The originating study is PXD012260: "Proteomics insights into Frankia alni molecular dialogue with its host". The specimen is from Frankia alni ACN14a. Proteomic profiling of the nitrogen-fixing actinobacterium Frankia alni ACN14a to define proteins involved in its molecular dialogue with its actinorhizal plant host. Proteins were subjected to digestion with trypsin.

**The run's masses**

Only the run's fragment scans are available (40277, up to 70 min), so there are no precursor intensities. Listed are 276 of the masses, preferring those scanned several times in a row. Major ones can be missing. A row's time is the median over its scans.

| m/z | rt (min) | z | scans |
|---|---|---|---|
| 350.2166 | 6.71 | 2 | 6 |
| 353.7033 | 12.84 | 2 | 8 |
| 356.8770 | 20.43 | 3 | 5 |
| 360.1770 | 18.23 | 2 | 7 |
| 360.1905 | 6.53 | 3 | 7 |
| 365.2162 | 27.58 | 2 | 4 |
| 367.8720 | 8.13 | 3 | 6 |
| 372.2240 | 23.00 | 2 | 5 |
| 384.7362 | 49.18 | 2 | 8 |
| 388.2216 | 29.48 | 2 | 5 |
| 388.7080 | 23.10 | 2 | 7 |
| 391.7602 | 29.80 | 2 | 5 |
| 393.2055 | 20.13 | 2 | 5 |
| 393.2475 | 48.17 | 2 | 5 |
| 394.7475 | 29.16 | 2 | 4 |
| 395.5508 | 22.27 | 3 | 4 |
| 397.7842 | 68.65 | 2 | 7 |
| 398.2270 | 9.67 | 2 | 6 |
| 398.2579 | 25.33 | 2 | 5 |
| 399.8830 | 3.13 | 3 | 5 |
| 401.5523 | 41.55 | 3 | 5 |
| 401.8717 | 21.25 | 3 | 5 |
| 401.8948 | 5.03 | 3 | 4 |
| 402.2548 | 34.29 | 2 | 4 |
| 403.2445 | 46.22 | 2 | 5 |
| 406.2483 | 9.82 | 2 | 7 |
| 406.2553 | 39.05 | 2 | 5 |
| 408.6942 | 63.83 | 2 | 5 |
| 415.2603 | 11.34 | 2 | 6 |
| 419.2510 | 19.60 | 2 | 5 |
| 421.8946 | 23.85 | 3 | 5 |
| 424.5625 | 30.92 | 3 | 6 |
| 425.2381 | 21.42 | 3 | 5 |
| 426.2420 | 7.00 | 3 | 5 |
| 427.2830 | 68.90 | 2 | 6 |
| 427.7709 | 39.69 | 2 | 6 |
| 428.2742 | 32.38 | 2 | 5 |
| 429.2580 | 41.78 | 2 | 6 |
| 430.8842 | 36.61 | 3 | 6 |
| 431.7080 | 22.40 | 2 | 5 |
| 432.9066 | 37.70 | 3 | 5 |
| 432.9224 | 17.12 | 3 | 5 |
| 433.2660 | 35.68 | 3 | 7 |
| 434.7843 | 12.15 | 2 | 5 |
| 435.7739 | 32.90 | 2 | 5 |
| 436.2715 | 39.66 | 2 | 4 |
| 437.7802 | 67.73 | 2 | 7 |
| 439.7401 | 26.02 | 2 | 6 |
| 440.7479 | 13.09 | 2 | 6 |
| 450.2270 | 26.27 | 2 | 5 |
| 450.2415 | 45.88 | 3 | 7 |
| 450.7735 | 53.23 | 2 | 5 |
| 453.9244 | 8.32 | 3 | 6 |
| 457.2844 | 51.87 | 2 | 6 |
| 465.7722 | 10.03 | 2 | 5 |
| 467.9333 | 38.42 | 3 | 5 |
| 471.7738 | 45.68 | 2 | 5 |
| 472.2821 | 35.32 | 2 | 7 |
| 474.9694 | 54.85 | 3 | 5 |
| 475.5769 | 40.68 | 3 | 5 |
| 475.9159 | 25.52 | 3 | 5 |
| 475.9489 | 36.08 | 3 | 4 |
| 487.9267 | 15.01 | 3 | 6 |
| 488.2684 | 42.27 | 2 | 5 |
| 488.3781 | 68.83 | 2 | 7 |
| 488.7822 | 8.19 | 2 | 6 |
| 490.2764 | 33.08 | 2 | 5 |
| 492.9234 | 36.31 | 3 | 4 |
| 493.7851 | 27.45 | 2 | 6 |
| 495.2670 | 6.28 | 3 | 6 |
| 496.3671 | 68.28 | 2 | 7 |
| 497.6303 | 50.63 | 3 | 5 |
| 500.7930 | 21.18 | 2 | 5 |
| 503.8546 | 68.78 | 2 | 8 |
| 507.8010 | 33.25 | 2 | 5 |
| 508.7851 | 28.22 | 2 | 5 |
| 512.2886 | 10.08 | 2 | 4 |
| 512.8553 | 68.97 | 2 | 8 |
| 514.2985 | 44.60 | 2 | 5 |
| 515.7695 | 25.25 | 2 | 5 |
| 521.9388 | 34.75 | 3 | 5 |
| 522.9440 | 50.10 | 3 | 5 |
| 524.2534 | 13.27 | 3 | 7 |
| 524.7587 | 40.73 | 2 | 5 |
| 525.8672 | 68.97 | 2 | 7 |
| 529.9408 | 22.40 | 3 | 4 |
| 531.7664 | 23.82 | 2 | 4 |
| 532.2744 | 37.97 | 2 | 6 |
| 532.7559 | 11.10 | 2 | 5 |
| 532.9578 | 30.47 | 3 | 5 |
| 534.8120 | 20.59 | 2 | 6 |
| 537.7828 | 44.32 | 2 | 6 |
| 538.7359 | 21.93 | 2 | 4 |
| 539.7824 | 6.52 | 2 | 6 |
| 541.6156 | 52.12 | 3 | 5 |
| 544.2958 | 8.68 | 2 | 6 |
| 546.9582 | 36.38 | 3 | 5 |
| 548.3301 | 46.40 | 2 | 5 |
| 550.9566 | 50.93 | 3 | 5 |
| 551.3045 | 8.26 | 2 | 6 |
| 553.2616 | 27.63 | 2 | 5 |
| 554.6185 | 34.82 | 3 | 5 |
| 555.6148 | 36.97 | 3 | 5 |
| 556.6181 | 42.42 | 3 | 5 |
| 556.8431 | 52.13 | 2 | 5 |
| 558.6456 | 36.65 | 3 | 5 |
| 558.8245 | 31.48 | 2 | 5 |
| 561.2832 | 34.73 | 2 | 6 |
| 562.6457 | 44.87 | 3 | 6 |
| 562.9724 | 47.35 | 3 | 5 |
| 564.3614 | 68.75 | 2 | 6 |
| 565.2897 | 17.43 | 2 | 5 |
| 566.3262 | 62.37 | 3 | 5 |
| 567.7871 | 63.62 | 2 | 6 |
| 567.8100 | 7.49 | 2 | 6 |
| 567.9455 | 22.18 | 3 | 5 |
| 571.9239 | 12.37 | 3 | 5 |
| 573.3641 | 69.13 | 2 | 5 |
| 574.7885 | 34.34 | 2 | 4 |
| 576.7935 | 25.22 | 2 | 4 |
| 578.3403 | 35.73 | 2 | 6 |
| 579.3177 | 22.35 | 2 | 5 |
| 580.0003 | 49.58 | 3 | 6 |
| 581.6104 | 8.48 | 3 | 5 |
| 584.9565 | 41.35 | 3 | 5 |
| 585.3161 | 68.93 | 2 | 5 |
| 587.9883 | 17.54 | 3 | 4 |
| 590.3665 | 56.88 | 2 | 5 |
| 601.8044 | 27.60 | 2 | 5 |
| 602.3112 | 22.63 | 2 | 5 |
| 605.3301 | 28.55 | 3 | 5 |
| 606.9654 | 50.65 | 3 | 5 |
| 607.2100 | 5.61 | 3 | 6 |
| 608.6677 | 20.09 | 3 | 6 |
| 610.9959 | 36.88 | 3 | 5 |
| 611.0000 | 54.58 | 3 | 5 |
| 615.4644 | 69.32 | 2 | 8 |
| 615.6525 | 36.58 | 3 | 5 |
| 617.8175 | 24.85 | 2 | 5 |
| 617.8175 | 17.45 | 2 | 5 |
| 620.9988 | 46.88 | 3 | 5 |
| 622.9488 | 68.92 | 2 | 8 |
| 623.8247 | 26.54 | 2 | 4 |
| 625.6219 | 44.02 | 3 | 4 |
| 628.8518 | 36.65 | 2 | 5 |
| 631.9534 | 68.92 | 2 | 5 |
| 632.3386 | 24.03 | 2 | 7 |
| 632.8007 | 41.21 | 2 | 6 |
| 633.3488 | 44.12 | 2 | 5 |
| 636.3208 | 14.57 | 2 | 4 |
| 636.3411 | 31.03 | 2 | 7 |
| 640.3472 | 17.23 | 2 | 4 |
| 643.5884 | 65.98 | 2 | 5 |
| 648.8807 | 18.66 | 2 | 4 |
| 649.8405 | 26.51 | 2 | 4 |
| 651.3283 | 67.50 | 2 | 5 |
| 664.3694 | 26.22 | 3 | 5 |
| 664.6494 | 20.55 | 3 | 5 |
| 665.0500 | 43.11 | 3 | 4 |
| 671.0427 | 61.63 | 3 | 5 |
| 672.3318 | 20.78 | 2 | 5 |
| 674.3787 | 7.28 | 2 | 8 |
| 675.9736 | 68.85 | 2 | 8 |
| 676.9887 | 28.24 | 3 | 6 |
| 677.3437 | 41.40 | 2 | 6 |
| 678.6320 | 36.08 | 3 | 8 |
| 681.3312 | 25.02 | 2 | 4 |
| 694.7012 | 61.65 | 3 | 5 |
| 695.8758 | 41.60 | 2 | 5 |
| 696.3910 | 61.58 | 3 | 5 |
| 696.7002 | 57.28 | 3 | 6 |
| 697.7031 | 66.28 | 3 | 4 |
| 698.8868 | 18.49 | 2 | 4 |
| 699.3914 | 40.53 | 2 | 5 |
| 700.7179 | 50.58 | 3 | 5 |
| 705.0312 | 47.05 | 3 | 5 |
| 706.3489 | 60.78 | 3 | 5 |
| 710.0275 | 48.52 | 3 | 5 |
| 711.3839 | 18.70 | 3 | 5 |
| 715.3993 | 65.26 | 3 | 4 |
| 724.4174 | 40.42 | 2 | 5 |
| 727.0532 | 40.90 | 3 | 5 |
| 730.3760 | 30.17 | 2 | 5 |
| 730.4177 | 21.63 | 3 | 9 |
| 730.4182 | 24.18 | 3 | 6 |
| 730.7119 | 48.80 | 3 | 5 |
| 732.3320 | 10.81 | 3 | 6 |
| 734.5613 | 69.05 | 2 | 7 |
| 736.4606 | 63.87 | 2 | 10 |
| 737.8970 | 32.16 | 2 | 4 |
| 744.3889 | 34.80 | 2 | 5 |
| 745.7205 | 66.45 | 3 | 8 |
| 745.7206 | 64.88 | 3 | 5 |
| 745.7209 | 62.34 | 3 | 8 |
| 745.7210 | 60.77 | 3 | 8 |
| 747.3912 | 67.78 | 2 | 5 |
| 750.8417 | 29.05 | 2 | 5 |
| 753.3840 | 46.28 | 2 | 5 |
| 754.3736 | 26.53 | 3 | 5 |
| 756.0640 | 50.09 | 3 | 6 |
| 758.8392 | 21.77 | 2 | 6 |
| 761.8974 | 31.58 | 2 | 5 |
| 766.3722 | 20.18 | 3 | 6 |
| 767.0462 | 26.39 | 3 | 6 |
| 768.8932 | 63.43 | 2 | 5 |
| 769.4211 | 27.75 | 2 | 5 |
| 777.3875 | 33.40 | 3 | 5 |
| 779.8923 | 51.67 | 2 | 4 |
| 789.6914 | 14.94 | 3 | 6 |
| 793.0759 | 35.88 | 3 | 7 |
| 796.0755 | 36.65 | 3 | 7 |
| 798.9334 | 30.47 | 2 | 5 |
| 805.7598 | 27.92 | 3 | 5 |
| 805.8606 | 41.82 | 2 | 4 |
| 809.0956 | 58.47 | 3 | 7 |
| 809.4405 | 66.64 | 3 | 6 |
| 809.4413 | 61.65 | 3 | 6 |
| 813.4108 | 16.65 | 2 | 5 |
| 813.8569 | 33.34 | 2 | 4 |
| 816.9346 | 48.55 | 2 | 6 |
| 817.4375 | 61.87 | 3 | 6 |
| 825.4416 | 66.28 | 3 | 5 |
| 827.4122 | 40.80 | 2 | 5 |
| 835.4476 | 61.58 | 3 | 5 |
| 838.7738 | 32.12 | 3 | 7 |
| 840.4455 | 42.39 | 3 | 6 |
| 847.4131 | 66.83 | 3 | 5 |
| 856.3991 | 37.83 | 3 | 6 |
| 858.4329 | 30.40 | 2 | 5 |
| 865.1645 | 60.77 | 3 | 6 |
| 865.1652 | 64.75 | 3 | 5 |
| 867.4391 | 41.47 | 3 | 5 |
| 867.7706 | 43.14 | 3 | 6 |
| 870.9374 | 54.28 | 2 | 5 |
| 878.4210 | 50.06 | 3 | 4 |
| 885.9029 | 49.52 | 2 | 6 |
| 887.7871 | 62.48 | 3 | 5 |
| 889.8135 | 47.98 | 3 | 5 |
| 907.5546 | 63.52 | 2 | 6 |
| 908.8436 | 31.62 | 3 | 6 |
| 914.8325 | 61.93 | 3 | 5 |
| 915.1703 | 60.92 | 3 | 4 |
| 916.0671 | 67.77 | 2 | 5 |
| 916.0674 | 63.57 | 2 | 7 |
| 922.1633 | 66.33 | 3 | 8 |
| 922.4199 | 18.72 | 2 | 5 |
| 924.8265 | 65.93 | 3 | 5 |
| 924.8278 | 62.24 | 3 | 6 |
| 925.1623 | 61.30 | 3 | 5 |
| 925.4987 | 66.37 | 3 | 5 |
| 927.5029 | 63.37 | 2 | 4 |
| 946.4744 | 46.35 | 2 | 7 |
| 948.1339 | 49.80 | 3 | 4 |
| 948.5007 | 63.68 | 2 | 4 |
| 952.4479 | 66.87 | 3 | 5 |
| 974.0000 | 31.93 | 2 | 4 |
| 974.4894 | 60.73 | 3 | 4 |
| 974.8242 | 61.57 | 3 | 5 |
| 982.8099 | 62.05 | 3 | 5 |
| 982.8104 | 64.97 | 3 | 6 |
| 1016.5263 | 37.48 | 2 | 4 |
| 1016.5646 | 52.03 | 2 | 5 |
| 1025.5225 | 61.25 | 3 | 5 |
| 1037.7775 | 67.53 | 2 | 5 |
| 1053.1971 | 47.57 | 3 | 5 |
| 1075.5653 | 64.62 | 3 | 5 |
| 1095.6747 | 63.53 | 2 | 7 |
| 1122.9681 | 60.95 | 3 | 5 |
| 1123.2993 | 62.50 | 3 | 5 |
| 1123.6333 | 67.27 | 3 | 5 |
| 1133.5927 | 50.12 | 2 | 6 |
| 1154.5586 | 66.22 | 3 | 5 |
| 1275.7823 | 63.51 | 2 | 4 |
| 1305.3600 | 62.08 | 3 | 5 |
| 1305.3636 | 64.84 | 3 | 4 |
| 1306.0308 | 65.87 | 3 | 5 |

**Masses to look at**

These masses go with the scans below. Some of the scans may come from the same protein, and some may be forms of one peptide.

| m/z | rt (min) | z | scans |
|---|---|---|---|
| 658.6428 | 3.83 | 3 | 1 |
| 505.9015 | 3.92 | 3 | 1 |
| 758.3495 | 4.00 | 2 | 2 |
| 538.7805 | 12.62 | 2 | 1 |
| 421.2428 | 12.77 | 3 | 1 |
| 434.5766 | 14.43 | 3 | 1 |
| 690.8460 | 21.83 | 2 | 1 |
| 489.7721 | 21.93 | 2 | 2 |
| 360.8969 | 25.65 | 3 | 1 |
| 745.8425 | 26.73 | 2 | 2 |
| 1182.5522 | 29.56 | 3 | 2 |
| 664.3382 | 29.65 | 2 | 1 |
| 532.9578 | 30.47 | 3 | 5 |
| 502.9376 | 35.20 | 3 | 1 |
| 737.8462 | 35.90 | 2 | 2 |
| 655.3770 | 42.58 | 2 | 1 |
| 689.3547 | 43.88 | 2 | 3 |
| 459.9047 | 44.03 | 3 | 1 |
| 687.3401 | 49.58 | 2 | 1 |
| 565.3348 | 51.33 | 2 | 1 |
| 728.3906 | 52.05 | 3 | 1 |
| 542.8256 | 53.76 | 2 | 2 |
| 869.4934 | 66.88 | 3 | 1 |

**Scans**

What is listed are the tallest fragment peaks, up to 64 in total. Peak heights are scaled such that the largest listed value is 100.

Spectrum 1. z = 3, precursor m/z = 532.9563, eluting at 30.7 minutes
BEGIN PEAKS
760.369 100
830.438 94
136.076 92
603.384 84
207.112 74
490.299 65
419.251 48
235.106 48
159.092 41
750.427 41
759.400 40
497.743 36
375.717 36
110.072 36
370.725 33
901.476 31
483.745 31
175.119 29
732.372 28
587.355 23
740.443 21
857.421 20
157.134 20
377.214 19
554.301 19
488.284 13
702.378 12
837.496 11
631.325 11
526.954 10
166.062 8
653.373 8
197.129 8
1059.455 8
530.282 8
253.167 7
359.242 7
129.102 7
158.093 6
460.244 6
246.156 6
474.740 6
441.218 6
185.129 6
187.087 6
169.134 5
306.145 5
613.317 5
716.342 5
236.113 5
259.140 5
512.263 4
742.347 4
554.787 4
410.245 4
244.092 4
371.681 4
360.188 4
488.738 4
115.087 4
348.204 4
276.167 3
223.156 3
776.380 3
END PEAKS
Best match: LRMETEPHLLTTR
Conf.: very high, 99%
Protein: Transcription termination factor Rho (rho, Q0RD98)
Peaks accounted for:
110.072  H immonium
158.093  y1-NH3+
175.119  y1+
253.167  b2-NH3+
259.140  y2-NH3+
276.167  y2+
348.204  internal PHL
360.188  y3-NH3+
370.725  y6++
371.681  b6-H2O++
377.214  y3+
410.245  y7-H2O++
419.251  y7++
488.738  b8-H2O++
490.299  y4+
497.743  b8++
512.263  b4-H2O+
526.954  precursor-H2O+++
603.384  y5+
613.317  b5-H2O+
631.325  b5+
732.372  a6+
740.443  y6+
760.369  b6+
837.496  y7+
857.421  b7+

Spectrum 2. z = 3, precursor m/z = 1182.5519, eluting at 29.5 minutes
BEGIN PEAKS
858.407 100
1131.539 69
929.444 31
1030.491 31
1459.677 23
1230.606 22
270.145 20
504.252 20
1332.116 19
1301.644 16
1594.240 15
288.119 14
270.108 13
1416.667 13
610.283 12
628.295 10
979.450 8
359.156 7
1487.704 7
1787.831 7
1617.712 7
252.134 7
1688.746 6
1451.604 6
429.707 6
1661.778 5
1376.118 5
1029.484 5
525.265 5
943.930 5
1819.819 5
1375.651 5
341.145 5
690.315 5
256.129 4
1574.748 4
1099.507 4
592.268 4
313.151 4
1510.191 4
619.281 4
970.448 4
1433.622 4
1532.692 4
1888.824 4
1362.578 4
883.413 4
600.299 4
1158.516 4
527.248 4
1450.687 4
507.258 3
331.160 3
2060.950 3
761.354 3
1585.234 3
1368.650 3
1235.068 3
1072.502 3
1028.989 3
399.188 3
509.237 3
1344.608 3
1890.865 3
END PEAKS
Best match: ESAAPATPASPPHESGPAAGTSSADAVTTAPAADNGSAR
Conf.: very high, 99%
Protein: Transcription termination factor Rho (rho, Q0RD98)
Peaks accounted for:
252.134  internal PAT-H2O
256.129  internal PAS
270.108  b3-H2O+
270.145  internal PAT
288.119  b3+
313.151  internal SGPA
331.160  a4+
341.145  b4-H2O+
359.156  b4+
429.707  y9++
504.252  y5+
509.237  b6-H2O+
525.265  internal PATPAS
527.248  b6+
600.299  a7+
610.283  b7-H2O+
619.281  y6+
628.295  b7+
690.315  y7+
761.354  y8+
858.407  y9+
883.413  b10+
929.444  y10+
1030.491  y11+
1131.539  y12+
1158.516  b26++
1230.606  y13+
1235.068  y27++
1301.644  y14+
1332.116  y29++
1344.608  b30++
1375.651  y30++
1416.667  y15+
1450.687  y32-H2O++
1459.677  y32++
1510.191  y33++
1574.748  y17+
1585.234  y35-H2O++
1594.240  y35++
1661.778  y18+
1819.819  y20+
1890.865  y21+

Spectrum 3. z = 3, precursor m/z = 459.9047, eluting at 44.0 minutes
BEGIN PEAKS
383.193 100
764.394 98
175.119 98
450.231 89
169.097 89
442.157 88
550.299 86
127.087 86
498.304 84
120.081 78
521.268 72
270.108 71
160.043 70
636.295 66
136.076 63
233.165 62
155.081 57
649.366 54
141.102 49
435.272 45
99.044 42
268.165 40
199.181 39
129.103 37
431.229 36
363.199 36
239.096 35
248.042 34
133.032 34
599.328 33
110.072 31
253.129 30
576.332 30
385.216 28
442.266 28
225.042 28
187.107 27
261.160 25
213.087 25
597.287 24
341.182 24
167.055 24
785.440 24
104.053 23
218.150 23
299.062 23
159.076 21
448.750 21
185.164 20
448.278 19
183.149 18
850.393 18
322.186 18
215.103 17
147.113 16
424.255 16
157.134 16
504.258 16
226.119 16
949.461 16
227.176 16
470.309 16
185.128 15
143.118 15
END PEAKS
Best match: IFPAVDVDASSTR
Conf.: very high, 99%
Protein: Transcription termination factor Rho (rho, Q0RD98)
Peaks accounted for:
120.081  F immonium
175.119  y1+
233.165  a2+
261.160  b2+
268.165  internal PAV
363.199  y3+
383.193  internal PAVD
450.231  y4+
521.268  y5+
597.287  internal PAVDVD
636.295  y6+
850.393  y8+
949.461  y9+

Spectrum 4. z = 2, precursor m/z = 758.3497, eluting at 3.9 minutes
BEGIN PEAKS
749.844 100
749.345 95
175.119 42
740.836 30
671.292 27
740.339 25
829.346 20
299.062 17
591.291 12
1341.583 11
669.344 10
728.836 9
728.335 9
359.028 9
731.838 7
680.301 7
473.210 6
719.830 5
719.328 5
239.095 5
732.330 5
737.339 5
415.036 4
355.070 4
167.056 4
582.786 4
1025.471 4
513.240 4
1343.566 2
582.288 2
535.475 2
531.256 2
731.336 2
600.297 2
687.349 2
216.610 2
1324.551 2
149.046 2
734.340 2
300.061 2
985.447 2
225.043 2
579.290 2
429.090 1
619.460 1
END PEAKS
Best match: SGGDRPGSDRPGSDR
Conf.: high, 90%
Protein: Transcription termination factor Rho (rho, Q0RD98)
Peaks accounted for:
175.119  y1+
473.210  b5+
513.240  y5-H2O+
531.256  y5+
591.291  y11-H2O++
600.297  y11++
669.344  y6-H2O+
671.292  b14++
687.349  y6+
749.345  precursor-H2O++
749.844  precursor-NH3++
829.346  b9+
985.447  b10+
1025.471  y10-H2O+
1324.551  b14-NH3+
1341.583  b14+

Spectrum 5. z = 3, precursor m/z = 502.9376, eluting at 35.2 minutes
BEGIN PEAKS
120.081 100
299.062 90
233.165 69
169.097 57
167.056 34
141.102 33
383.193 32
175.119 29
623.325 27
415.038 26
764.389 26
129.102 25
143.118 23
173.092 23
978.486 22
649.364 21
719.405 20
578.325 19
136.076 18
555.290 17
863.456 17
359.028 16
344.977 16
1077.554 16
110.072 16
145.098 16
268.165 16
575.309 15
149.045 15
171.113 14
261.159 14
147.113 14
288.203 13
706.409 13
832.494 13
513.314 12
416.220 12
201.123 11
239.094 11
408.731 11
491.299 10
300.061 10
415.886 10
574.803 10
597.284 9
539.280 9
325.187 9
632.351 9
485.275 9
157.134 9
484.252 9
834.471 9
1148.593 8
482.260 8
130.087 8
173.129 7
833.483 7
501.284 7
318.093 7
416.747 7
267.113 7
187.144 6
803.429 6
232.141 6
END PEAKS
Best match: IFPAVDVDASSTRK isolated at M+1
Conf.: very high, 99%
Protein: Transcription termination factor Rho (rho, Q0RD98)
Peaks accounted for:
120.081  F immonium
129.102  y1-H2O+
130.087  y1-NH3+
147.113  y1+
233.165  a2+
261.159  b2+
268.165  internal PAV
325.187  y6++
383.193  internal PAVD
415.886  y12+++
416.220  y12+++ isotope
482.260  internal PAVDV
539.280  y10++
574.803  y11++
575.309  y11++ isotope
578.325  y5+
597.284  internal PAVDVD
623.325  y12++
649.364  y6+
764.389  y7+
863.456  y8+
978.486  y9+
1077.554  y10+
1148.593  y11+

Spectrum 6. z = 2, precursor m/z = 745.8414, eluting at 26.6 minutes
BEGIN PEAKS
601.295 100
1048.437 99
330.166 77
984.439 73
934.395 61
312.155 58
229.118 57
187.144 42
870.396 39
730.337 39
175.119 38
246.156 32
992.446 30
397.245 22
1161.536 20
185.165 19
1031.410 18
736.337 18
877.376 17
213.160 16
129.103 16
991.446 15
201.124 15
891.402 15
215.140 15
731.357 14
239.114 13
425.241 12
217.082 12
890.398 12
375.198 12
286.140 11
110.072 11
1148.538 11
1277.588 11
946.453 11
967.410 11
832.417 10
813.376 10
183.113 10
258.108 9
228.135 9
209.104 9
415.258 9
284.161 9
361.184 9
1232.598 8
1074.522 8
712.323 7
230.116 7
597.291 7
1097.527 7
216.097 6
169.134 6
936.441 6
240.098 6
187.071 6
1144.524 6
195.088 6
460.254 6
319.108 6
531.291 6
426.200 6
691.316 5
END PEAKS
Best match: LDTINGM[+15.9949]EPEEAR
Conf.: very high, 99%
Protein: Transcription termination factor Rho (rho, Q0RD98)
Peaks accounted for:
175.119  y1+
187.144  internal TI-CO
201.124  a2+
215.140  internal TI
217.082  internal DT
228.135  internal IN
229.118  b2+
246.156  y2+
312.155  b3-H2O+
319.108  internal NGM[+15.9949]
330.166  b3+
375.198  y3+
425.241  b4-H2O+
597.291  b6-NH3+
601.295  y5+
712.323  y6-H2O+
730.337  y6+
813.376  y7-CH4SO+
870.396  y8-CH4SO+
877.376  y7+
890.398  b8+
934.395  y8+
984.439  y9-CH4SO+
1031.410  y9-NH3+
1048.437  y9+
1097.527  y10-CH4SO+

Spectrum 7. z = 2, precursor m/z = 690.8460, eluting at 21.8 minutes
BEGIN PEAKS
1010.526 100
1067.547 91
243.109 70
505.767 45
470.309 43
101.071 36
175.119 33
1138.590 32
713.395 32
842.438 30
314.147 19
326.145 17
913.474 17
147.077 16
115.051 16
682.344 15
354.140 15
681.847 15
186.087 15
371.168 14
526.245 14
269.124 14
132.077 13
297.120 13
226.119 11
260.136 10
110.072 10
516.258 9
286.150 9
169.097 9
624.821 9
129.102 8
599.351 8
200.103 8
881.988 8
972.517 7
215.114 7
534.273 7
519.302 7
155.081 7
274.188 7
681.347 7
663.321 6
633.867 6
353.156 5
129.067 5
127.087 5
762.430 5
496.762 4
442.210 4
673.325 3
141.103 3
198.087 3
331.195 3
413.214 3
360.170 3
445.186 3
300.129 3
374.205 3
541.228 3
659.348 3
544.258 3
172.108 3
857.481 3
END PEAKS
Best match: GGQAGPAENEPVVR
Conf.: very high, 99%
Protein: Transcription termination factor Rho (rho, Q0RD98)
Peaks accounted for:
101.071  Q immonium
115.051  b2+
127.087  internal GP-CO
129.067  internal AG
141.103  internal PA-CO
155.081  internal GP
169.097  internal PA
172.108  internal QA-CO
175.119  y1+
186.087  internal GQ
200.103  internal QA
215.114  a3+
226.119  internal AGP
243.109  b3+
274.188  y2+
286.150  a4+
297.120  b4-NH3+
314.147  b4+
353.156  b5-H2O+
354.140  b5-NH3+
371.168  b5+
470.309  y4+
496.762  y9-H2O++
505.767  y9++
534.273  y10++
541.228  internal PAENE
599.351  y5+
624.821  y12-H2O++
681.847  precursor-H2O++
682.344  precursor-H2O++ isotope
713.395  y6+
842.438  y7+
913.474  y8+
1010.526  y9+
1067.547  y10+
1138.590  y11+

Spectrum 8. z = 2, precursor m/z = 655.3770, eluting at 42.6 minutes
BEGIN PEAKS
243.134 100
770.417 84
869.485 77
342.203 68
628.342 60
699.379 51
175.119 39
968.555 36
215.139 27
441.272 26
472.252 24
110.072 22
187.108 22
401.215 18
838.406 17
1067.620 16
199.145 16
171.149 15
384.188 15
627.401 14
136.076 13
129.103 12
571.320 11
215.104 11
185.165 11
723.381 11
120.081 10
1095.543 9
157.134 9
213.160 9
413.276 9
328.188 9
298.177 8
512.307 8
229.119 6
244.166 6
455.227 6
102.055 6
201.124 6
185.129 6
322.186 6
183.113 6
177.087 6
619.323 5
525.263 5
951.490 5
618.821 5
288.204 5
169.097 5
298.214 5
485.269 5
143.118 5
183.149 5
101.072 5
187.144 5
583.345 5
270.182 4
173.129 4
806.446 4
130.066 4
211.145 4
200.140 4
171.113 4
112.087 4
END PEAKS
Best match: LEVVVAAGVAPER
Conf.: very high, 99%
Protein: Dihydropteroate synthase (folP, Q0RB55)
Peaks accounted for:
102.055  E immonium
112.087  R-NH3 immonium
143.118  internal VA-CO
169.097  internal AP
171.113  internal VA
171.149  internal VV-CO
175.119  y1+
199.145  internal VV
201.124  internal EV-CO
215.139  a2+
229.119  internal EV
243.134  b2+
270.182  internal VVA
298.214  internal VVV
328.188  internal EVV
342.203  b3+
384.188  y3-NH3+
401.215  y3+
413.276  a4+
441.272  b4+
455.227  y4-NH3+
472.252  y4+
571.320  y5+
628.342  y6+
699.379  y7+
770.417  y8+
869.485  y9+
968.555  y10+
1067.620  y11+

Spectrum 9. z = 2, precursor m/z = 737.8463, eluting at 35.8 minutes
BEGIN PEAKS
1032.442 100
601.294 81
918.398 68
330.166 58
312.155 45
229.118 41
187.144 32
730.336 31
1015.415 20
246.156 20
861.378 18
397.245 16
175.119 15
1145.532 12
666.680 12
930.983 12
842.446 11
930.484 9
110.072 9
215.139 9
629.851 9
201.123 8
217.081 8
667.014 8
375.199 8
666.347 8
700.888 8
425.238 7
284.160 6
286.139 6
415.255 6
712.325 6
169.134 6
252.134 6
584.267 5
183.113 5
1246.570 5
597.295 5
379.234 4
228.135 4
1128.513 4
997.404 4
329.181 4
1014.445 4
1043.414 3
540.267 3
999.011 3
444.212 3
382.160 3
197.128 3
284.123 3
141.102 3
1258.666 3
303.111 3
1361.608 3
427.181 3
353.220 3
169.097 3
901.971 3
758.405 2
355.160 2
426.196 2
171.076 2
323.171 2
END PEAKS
Against scan 6, this peptide measures about 15.99 Da lighter. The peaks in common include that scan's b2+, b3+, y1+, y2+, y3+, y5+ and y6+. Shifted by that mass: scan 6's y7+ to 861.378, y8+ to 918.398, y9+ to 1032.442.
Best match: LDTINGMEPEEAR
Conf.: very high, 99%
Protein: Transcription termination factor Rho (rho, Q0RD98)
Peaks accounted for:
175.119  y1+
187.144  internal TI-CO
197.128  internal TI-H2O
201.123  a2+
215.139  internal TI
217.081  internal DT
228.135  internal IN
229.118  b2+
246.156  y2+
303.111  internal NGM
312.155  b3-H2O+
329.181  internal TIN
330.166  b3+
375.199  y3+
425.238  b4-H2O+
427.181  internal PEEA
444.212  internal DTIN
540.267  b5-NH3+
584.267  y5-NH3+
601.294  y5+
712.325  y6-H2O+
730.336  y6+
861.378  y7+
918.398  y8+
1015.415  y9-NH3+
1032.442  y9+
1145.532  y10+
1246.570  y11+
1361.608  y12+

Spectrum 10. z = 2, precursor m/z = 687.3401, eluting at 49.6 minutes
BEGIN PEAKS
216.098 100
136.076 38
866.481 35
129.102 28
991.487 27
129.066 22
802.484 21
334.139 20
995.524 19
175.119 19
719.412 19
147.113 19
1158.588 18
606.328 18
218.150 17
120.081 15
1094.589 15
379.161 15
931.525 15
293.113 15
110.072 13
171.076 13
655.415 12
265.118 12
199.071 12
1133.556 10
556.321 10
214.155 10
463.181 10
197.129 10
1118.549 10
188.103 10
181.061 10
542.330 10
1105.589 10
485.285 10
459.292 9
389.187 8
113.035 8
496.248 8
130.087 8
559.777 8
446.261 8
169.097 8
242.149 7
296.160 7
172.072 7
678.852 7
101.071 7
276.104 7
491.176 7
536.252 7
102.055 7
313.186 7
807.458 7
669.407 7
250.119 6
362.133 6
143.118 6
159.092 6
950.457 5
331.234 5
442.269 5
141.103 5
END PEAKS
Best match: TNYEFLM[+15.9949]QIAK
Conf.: very high, 99%
Protein: Transcription termination factor Rho (rho, Q0RD98)
Peaks accounted for:
101.071  Q immonium
102.055  E immonium
120.081  F immonium
129.102  y1-H2O+
130.087  y1-NH3+
136.076  Y immonium
147.113  y1+
188.103  a2+
199.071  b2-NH3+
214.155  internal QI-CO
216.098  b2+
218.150  y2+
242.149  internal QI
265.118  internal YE-CO
276.104  internal M[+15.9949]Q
293.113  internal YE
313.186  internal QIA
331.234  y3+
362.133  b3-NH3+
379.161  b3+
389.187  internal LM[+15.9949]Q
442.269  y4-NH3+
459.292  y4+
491.176  b4-NH3+
536.252  internal FLM[+15.9949]Q
542.330  y5-CH4SO+
606.328  y5+
655.415  y6-CH4SO+
719.412  y6+
802.484  y7-CH4SO+
866.481  y7+
931.525  y8-CH4SO+
995.524  y8+
1094.589  y9-CH4SO+
1158.588  y9+

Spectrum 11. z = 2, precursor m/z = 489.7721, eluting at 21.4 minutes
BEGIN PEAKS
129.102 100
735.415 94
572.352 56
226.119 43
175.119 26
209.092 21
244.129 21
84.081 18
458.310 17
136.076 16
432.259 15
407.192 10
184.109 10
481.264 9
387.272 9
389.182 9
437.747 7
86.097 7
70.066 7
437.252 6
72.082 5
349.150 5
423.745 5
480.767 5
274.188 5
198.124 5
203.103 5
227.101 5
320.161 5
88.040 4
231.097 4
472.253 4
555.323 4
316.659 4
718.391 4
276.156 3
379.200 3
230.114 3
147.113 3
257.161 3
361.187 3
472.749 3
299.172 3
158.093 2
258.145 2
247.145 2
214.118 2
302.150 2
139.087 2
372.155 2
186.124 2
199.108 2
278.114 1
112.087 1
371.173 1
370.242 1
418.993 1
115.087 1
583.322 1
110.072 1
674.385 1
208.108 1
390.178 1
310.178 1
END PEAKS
Best match: DKYNALVR
Conf.: very high, 99%
Protein: Transcription termination factor Rho (rho, Q0RD98)
Peaks accounted for:
72.082  V immonium
84.081  K-NH3 immonium
86.097  L/I immonium
88.040  a1+
112.087  R-NH3 immonium
136.076  Y immonium
158.093  y1-NH3+
175.119  y1+
226.119  b2-H2O+
227.101  b2-NH3+
244.129  b2+
257.161  y2-NH3+
274.188  y2+
278.114  internal YN
299.172  internal NAL
349.150  internal YNA
370.242  y3-NH3+
379.200  a3+
387.272  y3+
389.182  b3-H2O+
407.192  b3+
423.745  y7-NH3++
432.259  y7++
458.310  y4+
480.767  precursor-H2O++
481.264  precursor-NH3++
555.323  y5-NH3+
572.352  y5+
718.391  y6-NH3+
735.415  y6+

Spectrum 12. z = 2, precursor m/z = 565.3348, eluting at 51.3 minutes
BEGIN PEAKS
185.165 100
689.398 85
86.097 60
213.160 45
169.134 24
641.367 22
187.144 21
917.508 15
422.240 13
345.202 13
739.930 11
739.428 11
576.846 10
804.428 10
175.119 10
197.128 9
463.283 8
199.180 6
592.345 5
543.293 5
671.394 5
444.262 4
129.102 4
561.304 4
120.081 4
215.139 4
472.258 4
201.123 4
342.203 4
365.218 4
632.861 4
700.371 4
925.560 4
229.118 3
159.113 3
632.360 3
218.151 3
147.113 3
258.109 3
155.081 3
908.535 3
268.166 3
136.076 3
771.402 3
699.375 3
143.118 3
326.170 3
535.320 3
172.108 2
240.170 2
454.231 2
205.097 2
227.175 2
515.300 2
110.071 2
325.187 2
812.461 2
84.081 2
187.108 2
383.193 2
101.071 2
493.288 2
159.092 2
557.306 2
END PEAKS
Best match: VILDPGIGFAK
Conf.: very high, 99%
Protein: Dihydropteroate synthase (folP, Q0RB55)
Peaks accounted for:
84.081  K-NH3 immonium
86.097  L/I immonium
120.081  F immonium
129.102  y1-H2O+
147.113  y1+
155.081  internal PG
185.165  a2+
199.180  internal IL-CO
201.123  y2-NH3+
205.097  internal GF
213.160  b2+
218.151  y2+
227.175  internal IL
229.118  internal LD
268.166  y5++
325.187  internal PGIG
326.170  internal LDP
342.203  internal ILD
345.202  y7++
365.218  y3+
383.193  internal LDPG
422.240  y4+
472.258  internal PGIGF
535.320  y5+
543.293  internal PGIGFA
592.345  y6+
689.398  y7+
804.428  y8+
917.508  y9+

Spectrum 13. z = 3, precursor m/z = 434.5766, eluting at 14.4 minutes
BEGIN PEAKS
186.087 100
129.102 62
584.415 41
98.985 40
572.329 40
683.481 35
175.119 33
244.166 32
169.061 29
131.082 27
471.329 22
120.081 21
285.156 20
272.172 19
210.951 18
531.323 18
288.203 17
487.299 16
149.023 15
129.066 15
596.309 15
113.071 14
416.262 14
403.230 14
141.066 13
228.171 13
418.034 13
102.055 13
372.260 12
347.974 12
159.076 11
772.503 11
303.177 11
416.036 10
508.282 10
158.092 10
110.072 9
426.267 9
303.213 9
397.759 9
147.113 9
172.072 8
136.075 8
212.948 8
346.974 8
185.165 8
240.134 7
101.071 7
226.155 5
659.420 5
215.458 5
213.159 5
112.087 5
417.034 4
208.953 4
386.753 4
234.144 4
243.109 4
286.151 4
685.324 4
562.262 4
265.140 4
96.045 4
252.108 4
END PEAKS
Best match: GTGNAELKLDRK
Conf.: high, 90%
Protein: Transcription termination factor Rho (rho, Q0RD98)
Peaks accounted for:
102.055  E immonium
112.087  R-NH3 immonium
129.102  y1-H2O+
131.082  a2+
141.066  b2-H2O+
147.113  y1+
159.076  b2+
303.213  y2+
386.753  y6++
531.323  y4+
572.329  y10++
659.420  y5+
772.503  y6+

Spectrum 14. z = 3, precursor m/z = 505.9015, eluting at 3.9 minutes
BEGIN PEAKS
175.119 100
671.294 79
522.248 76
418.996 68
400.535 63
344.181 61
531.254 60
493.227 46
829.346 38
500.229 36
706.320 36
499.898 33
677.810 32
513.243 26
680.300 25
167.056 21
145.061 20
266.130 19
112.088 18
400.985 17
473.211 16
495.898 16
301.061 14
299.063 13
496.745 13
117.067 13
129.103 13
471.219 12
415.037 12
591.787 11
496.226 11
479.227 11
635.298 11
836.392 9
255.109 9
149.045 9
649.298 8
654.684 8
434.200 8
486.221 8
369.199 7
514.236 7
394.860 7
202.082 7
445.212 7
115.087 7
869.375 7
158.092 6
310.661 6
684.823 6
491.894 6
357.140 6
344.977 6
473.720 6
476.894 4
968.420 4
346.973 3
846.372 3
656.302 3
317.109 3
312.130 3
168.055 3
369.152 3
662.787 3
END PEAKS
The same neutral mass as scan 4, in a different charge state and at about the same time. Recurring here: that scan's b5+, b9+, b14++, y1+ and y5+.
Best match: SGGDRPGSDRPGSDR
Conf.: very high, 99%
Protein: Transcription termination factor Rho (rho, Q0RD98)
Peaks accounted for:
112.088  R-NH3 immonium
117.067  a2+
145.061  b2+
158.092  y1-NH3+
175.119  y1+
202.082  b3+
266.130  y5++
317.109  b4+
344.181  y6++
357.140  internal PGSD
434.200  y4+
445.212  y8++
473.211  b5+
473.720  y9++
476.894  y14+++
493.227  b10++
499.898  precursor-H2O+++
500.229  precursor-NH3+++
513.243  y5-H2O+
522.248  y10++
531.254  y5+
591.787  y11-NH3++
649.298  y12-NH3++
671.294  b14++
677.810  y13-NH3++
706.320  y14-NH3++
829.346  b9+
968.420  b10-NH3+

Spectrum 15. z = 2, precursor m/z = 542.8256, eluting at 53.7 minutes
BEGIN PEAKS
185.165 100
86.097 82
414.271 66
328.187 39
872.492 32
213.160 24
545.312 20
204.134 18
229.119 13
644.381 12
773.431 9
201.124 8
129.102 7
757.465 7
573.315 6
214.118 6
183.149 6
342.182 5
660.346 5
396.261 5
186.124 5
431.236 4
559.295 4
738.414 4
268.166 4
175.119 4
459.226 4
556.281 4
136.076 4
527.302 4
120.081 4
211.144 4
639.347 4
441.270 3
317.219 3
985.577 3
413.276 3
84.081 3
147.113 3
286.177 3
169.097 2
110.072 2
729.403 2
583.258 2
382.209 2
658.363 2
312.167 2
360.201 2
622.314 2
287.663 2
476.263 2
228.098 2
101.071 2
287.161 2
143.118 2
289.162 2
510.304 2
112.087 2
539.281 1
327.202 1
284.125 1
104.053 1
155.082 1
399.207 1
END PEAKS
Best match: VIDLVMPIGK
Conf.: very high, 99%
Protein: Transcription termination factor Rho (rho, Q0RD98)
Peaks accounted for:
84.081  K-NH3 immonium
86.097  L/I immonium
104.053  M immonium
129.102  y1-H2O+
147.113  y1+
183.149  internal PI-CO
185.165  a2+
186.124  y2-H2O+
201.124  internal ID-CO
204.134  y2+
211.144  internal PI
213.160  b2+
229.119  internal ID
268.166  internal PIG
317.219  y3+
328.187  b3+
342.182  internal MPI
396.261  y4-H2O+
399.207  internal MPIG
413.276  a4+
414.271  y4+
441.270  b4+
459.226  internal DLVM
545.312  y5+
644.381  y6+
757.465  y7+
872.492  y8+
985.577  y9+

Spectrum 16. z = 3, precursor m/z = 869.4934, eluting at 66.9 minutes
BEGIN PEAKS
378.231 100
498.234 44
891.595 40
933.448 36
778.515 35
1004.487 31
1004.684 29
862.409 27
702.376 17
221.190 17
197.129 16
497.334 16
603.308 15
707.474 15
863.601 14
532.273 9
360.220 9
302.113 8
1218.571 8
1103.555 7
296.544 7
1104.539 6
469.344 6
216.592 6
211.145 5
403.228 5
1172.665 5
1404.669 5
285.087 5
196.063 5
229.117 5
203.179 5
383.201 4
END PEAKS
Best match: no reliable match

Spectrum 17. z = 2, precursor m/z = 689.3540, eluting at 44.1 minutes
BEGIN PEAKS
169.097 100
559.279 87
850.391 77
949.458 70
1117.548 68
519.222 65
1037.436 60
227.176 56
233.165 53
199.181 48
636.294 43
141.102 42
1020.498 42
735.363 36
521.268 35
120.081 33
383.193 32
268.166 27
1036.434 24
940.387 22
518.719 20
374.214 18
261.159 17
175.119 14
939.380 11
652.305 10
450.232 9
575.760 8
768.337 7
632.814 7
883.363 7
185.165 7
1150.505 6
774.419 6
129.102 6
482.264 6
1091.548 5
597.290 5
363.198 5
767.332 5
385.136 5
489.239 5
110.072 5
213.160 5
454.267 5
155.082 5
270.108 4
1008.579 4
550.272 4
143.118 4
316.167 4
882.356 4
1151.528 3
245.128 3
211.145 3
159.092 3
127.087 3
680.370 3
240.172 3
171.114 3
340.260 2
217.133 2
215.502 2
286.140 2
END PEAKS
The same neutral mass as scan 3, in a different charge state and at about the same time. The peaks in common include scan 3's b2+, y1+, y3+, y4+, y5+, y6+, y8+ and y9+.
Best match: IFPAVDVDASSTR
Conf.: very high, 99%
Protein: Transcription termination factor Rho (rho, Q0RD98)
Peaks accounted for:
120.081  F immonium
141.102  internal PA-CO
143.118  internal AV-CO
169.097  internal PA
171.114  internal AV
175.119  y1+
217.133  internal FP-CO
233.165  a2+
245.128  internal FP
261.159  b2+
268.166  internal PAV
286.140  internal AVD
316.167  internal FPA
363.198  y3+
383.193  internal PAVD
450.232  y4+
482.264  internal PAVDV
521.268  y5+
550.272  y11-H2O++
559.279  y11++
597.290  internal PAVDVD
632.814  y12++
636.294  y6+
735.363  y7+
850.391  y8+
949.458  y9+
1020.498  y10+
1117.548  y11+

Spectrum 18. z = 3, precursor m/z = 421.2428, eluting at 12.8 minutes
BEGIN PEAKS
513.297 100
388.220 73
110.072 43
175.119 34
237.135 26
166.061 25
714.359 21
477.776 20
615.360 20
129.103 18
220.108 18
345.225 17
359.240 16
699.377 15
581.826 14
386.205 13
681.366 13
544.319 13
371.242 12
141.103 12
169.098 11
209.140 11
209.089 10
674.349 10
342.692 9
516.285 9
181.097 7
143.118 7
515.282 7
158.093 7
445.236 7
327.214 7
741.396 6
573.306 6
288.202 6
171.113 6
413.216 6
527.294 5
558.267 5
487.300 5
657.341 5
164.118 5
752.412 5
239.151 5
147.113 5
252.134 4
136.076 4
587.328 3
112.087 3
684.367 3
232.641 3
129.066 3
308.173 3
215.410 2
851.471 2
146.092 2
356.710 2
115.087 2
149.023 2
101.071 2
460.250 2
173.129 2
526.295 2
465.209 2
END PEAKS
Best match: VHAVRPAADAVR
Conf.: very high, 99%
Protein: Dihydropteroate synthase (folP, Q0RB55)
Peaks accounted for:
110.072  H immonium
112.087  R-NH3 immonium
141.103  internal PA-CO
143.118  internal AV-CO
158.093  y1-NH3+
169.098  internal PA
171.113  internal AV
175.119  y1+
209.140  a2+
237.135  b2+
308.173  b3+
327.214  y3-H2O+
345.225  y3+
388.220  y11+++
460.250  y4+
477.776  y9++
513.297  y10++
573.306  y11-NH3++
581.826  y11++
681.366  y7-H2O+
699.377  y7+

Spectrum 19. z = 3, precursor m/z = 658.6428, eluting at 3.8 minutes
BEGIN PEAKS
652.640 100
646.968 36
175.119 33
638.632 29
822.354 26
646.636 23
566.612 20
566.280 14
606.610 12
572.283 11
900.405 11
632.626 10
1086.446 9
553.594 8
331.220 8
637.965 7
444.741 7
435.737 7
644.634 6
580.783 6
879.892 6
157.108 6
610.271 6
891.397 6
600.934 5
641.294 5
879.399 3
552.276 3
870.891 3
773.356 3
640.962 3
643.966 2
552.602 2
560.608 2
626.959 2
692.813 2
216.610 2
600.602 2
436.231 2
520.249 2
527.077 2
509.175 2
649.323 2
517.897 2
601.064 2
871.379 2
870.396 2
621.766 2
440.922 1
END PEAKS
Best match: SGDGGERPTNDRQGTDRR
Conf.: low, 60%
Protein: Transcription termination factor Rho (rho, Q0RD98), if the peptide is right
Peaks accounted for:
157.108  y1-H2O+
175.119  y1+
331.220  y2+
435.737  y7-H2O++
436.231  y7-NH3++
444.741  y7++
572.283  y15+++
649.323  y11-H2O++
652.640  precursor-H2O+++
822.354  b16++
891.397  b17-H2O++
900.405  b17++
1086.446  b11+

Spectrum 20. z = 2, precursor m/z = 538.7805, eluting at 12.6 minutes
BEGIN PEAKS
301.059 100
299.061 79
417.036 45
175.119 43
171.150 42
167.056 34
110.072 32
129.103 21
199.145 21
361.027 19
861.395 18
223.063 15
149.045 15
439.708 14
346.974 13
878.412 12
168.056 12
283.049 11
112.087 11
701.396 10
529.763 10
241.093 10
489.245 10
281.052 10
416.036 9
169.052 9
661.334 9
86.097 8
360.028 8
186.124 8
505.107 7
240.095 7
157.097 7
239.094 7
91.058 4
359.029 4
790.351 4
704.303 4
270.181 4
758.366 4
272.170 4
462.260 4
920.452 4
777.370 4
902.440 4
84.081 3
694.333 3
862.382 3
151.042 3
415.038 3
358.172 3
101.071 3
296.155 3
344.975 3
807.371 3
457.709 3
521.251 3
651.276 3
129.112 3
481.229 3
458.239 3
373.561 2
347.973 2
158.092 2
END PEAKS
Best match: VVASEEMRR
Conf.: very high, 99%
Protein: Dihydropteroate synthase (folP, Q0RB55)
Peaks accounted for:
112.087  R-NH3 immonium
129.112  R immonium
158.092  y1-NH3+
171.150  a2+
175.119  y1+
199.145  b2+
270.181  b3+
296.155  y4++
439.708  y7++
462.260  y3+
489.245  y8++
790.351  y6-NH3+
807.371  y6+
861.395  y7-NH3+
878.412  y7+
902.440  b8+

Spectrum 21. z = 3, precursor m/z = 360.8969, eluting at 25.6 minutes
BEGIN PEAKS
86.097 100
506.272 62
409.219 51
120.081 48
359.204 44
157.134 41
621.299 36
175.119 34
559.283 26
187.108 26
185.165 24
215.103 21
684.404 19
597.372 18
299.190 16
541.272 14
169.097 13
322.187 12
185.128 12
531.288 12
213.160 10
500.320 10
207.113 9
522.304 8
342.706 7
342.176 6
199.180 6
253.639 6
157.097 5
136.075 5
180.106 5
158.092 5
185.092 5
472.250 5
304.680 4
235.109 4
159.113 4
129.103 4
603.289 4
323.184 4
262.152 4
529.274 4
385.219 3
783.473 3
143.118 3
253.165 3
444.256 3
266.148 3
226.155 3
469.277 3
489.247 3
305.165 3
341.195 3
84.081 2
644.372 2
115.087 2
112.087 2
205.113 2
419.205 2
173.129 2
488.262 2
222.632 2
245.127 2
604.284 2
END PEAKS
Best match: ALIVSPPKAGK
Conf.: very high, 99%
Protein: Transcription termination factor Rho (rho, Q0RD98)
Peaks accounted for:
84.081  K-NH3 immonium
86.097  L/I immonium
129.103  y1-H2O+
157.134  a2+
185.128  b2+
187.108  y2-NH3+
299.190  y6++
342.706  y7++
500.320  y5+
597.372  y6+
684.404  y7+
783.473  y8+
Looks chimeric with: LRDSSLSFR (3+, m/z 360.86): y1+ 175.119, y2+ 322.187, b3+ 385.219, y3+ 409.219, b4+ 472.250, y4+ 522.304, b5+ 559.283

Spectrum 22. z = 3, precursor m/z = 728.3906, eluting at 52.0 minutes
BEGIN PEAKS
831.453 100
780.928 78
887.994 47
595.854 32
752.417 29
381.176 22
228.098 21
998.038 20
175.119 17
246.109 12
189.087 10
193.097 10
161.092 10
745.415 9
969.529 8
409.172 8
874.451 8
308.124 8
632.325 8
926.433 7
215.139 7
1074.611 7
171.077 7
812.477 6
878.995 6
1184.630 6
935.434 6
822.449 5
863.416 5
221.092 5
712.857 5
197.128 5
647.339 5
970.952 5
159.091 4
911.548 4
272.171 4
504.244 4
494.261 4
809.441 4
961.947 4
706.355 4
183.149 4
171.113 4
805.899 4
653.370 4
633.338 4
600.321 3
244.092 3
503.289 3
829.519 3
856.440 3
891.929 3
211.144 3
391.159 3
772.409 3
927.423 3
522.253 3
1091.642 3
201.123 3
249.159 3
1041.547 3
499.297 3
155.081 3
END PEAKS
Best match: TSGYLTGPTDVYVSLAQVRR
Conf.: high, 90%
Protein: Transcription termination factor Rho (rho, Q0RD98)
Peaks accounted for:
155.081  internal GP
161.092  a2+
171.077  b2-H2O+
175.119  y1+
189.087  b2+
193.097  internal GY-CO
197.128  internal LT-H2O
201.123  internal SL
215.139  internal LT
221.092  internal GY
228.098  b3-H2O+
246.109  b3+
308.124  internal SGY
381.176  a4+
391.159  b4-H2O+
409.172  b4+
494.261  a5+
504.244  b5-H2O+
522.253  b5+
595.854  y10++
653.370  y11++
752.417  y13++
772.409  y14-NH3++
780.928  y14++
812.477  y7-NH3+
822.449  y15-H2O++
831.453  y15++
878.995  y16-H2O++
887.994  y16++
911.548  y8-NH3+
969.529  y17++
998.038  y18++
1041.547  y19++
1074.611  y9-NH3+
1091.642  y9+

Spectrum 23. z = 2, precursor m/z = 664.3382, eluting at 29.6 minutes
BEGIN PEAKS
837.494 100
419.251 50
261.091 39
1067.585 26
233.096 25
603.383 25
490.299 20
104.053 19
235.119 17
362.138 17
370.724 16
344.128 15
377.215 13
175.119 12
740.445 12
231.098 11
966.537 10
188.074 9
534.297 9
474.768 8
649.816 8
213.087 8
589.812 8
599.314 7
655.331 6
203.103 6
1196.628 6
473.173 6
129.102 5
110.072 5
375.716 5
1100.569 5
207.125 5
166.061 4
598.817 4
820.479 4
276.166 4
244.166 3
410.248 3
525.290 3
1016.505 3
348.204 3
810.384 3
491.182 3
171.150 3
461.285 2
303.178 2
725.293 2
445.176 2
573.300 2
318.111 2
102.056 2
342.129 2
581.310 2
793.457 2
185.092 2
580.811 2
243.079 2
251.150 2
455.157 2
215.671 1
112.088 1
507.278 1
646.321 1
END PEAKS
Relative to scan 1, this peptide measures about 269.19 Da lighter. Shared peaks include scan 1's y2+, y3+, y4+, y5+, y6+, y6++, y7+ and y7++. Shifted by that mass: scan 1's b5+ to 362.138 (b3+ here), b6+ to 491.182 (b4+ here).
Best match: METEPHLLTTR
Conf.: very high, 99%
Protein: Transcription termination factor Rho (rho, Q0RD98)
Peaks accounted for:
102.056  E immonium
104.053  M immonium
110.072  H immonium
112.088  R-NH3 immonium
175.119  y1+
185.092  internal TT-H2O
203.103  internal TT
207.125  internal PH-CO
213.087  internal ET-H2O
231.098  internal ET
233.096  a2+
235.119  internal PH
243.079  b2-H2O+
251.150  internal HL
261.091  b2+
276.166  y2+
344.128  b3-H2O+
348.204  internal PHL
362.138  b3+
370.724  y6++
377.215  y3+
410.248  y7-H2O++
419.251  y7++
461.285  internal PHLL
473.173  b4-H2O+
474.768  y8-H2O++
490.299  y4+
491.182  b4+
525.290  y9-H2O++
534.297  y9++
589.812  y10-H2O++
598.817  y10++
603.383  y5+
655.331  precursor-H2O++
725.293  b6+
740.445  y6+
837.494  y7+
966.537  y8+
1067.585  y9+
1196.628  y10+

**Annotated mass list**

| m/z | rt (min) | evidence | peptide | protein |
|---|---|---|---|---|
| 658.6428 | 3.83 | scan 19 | SGDGGERPTNDRQGTDRR (uncertain) | rho, if the peptide is right |
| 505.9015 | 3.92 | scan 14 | SGGDRPGSDRPGSDR | rho |
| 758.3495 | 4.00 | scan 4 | SGGDRPGSDRPGSDR | rho |
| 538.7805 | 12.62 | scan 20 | VVASEEMRR | folP |
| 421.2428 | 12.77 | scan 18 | VHAVRPAADAVR | folP |
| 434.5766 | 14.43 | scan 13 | GTGNAELKLDRK | rho |
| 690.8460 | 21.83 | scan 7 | GGQAGPAENEPVVR | rho |
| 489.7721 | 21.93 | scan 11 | DKYNALVR | rho |
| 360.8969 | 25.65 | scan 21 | ALIVSPPKAGK | rho |
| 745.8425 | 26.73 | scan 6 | LDTINGM[+15.9949]EPEEAR | rho |
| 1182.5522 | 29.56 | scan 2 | ESAAPATPASPPHESGPAAGTSSADAVTTAPAADNGSAR | rho |
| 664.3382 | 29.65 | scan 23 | METEPHLLTTR | rho |
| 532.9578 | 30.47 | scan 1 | LRMETEPHLLTTR | rho |
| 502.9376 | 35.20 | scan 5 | IFPAVDVDASSTRK isolated at M+1 | rho |
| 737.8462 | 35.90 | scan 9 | LDTINGMEPEEAR | rho |
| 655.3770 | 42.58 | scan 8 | LEVVVAAGVAPER | folP |
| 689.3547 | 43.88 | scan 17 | IFPAVDVDASSTR | rho |
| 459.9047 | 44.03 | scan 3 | IFPAVDVDASSTR | rho |
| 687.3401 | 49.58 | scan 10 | TNYEFLM[+15.9949]QIAK | rho |
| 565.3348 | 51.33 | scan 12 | VILDPGIGFAK | folP |
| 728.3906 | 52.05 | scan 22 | TSGYLTGPTDVYVSLAQVRR | rho |
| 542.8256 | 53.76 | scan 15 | VIDLVMPIGK | rho |
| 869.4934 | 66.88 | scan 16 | unknown | - |

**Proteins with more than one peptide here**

- Scans 1, 2, 3, 4, 5, 6, 7, 9, 10, 11, 13, 14, 15, 17, 21, 22 and 23: 14 peptides of Transcription termination factor Rho (rho, Q0RD98). These scans cover residues 5-43, 355-369, 399-412, 435-454, 478-498, 515-537, 541-551, 704-715, 721-734 and 775-785 of its 791 residues. Scan 19 may belong here too.
- Scans 8, 12, 18 and 20: 4 peptides of Dihydropteroate synthase (folP, Q0RB55). These scans cover residues 67-75, 166-189 and 259-270 of its 353 residues.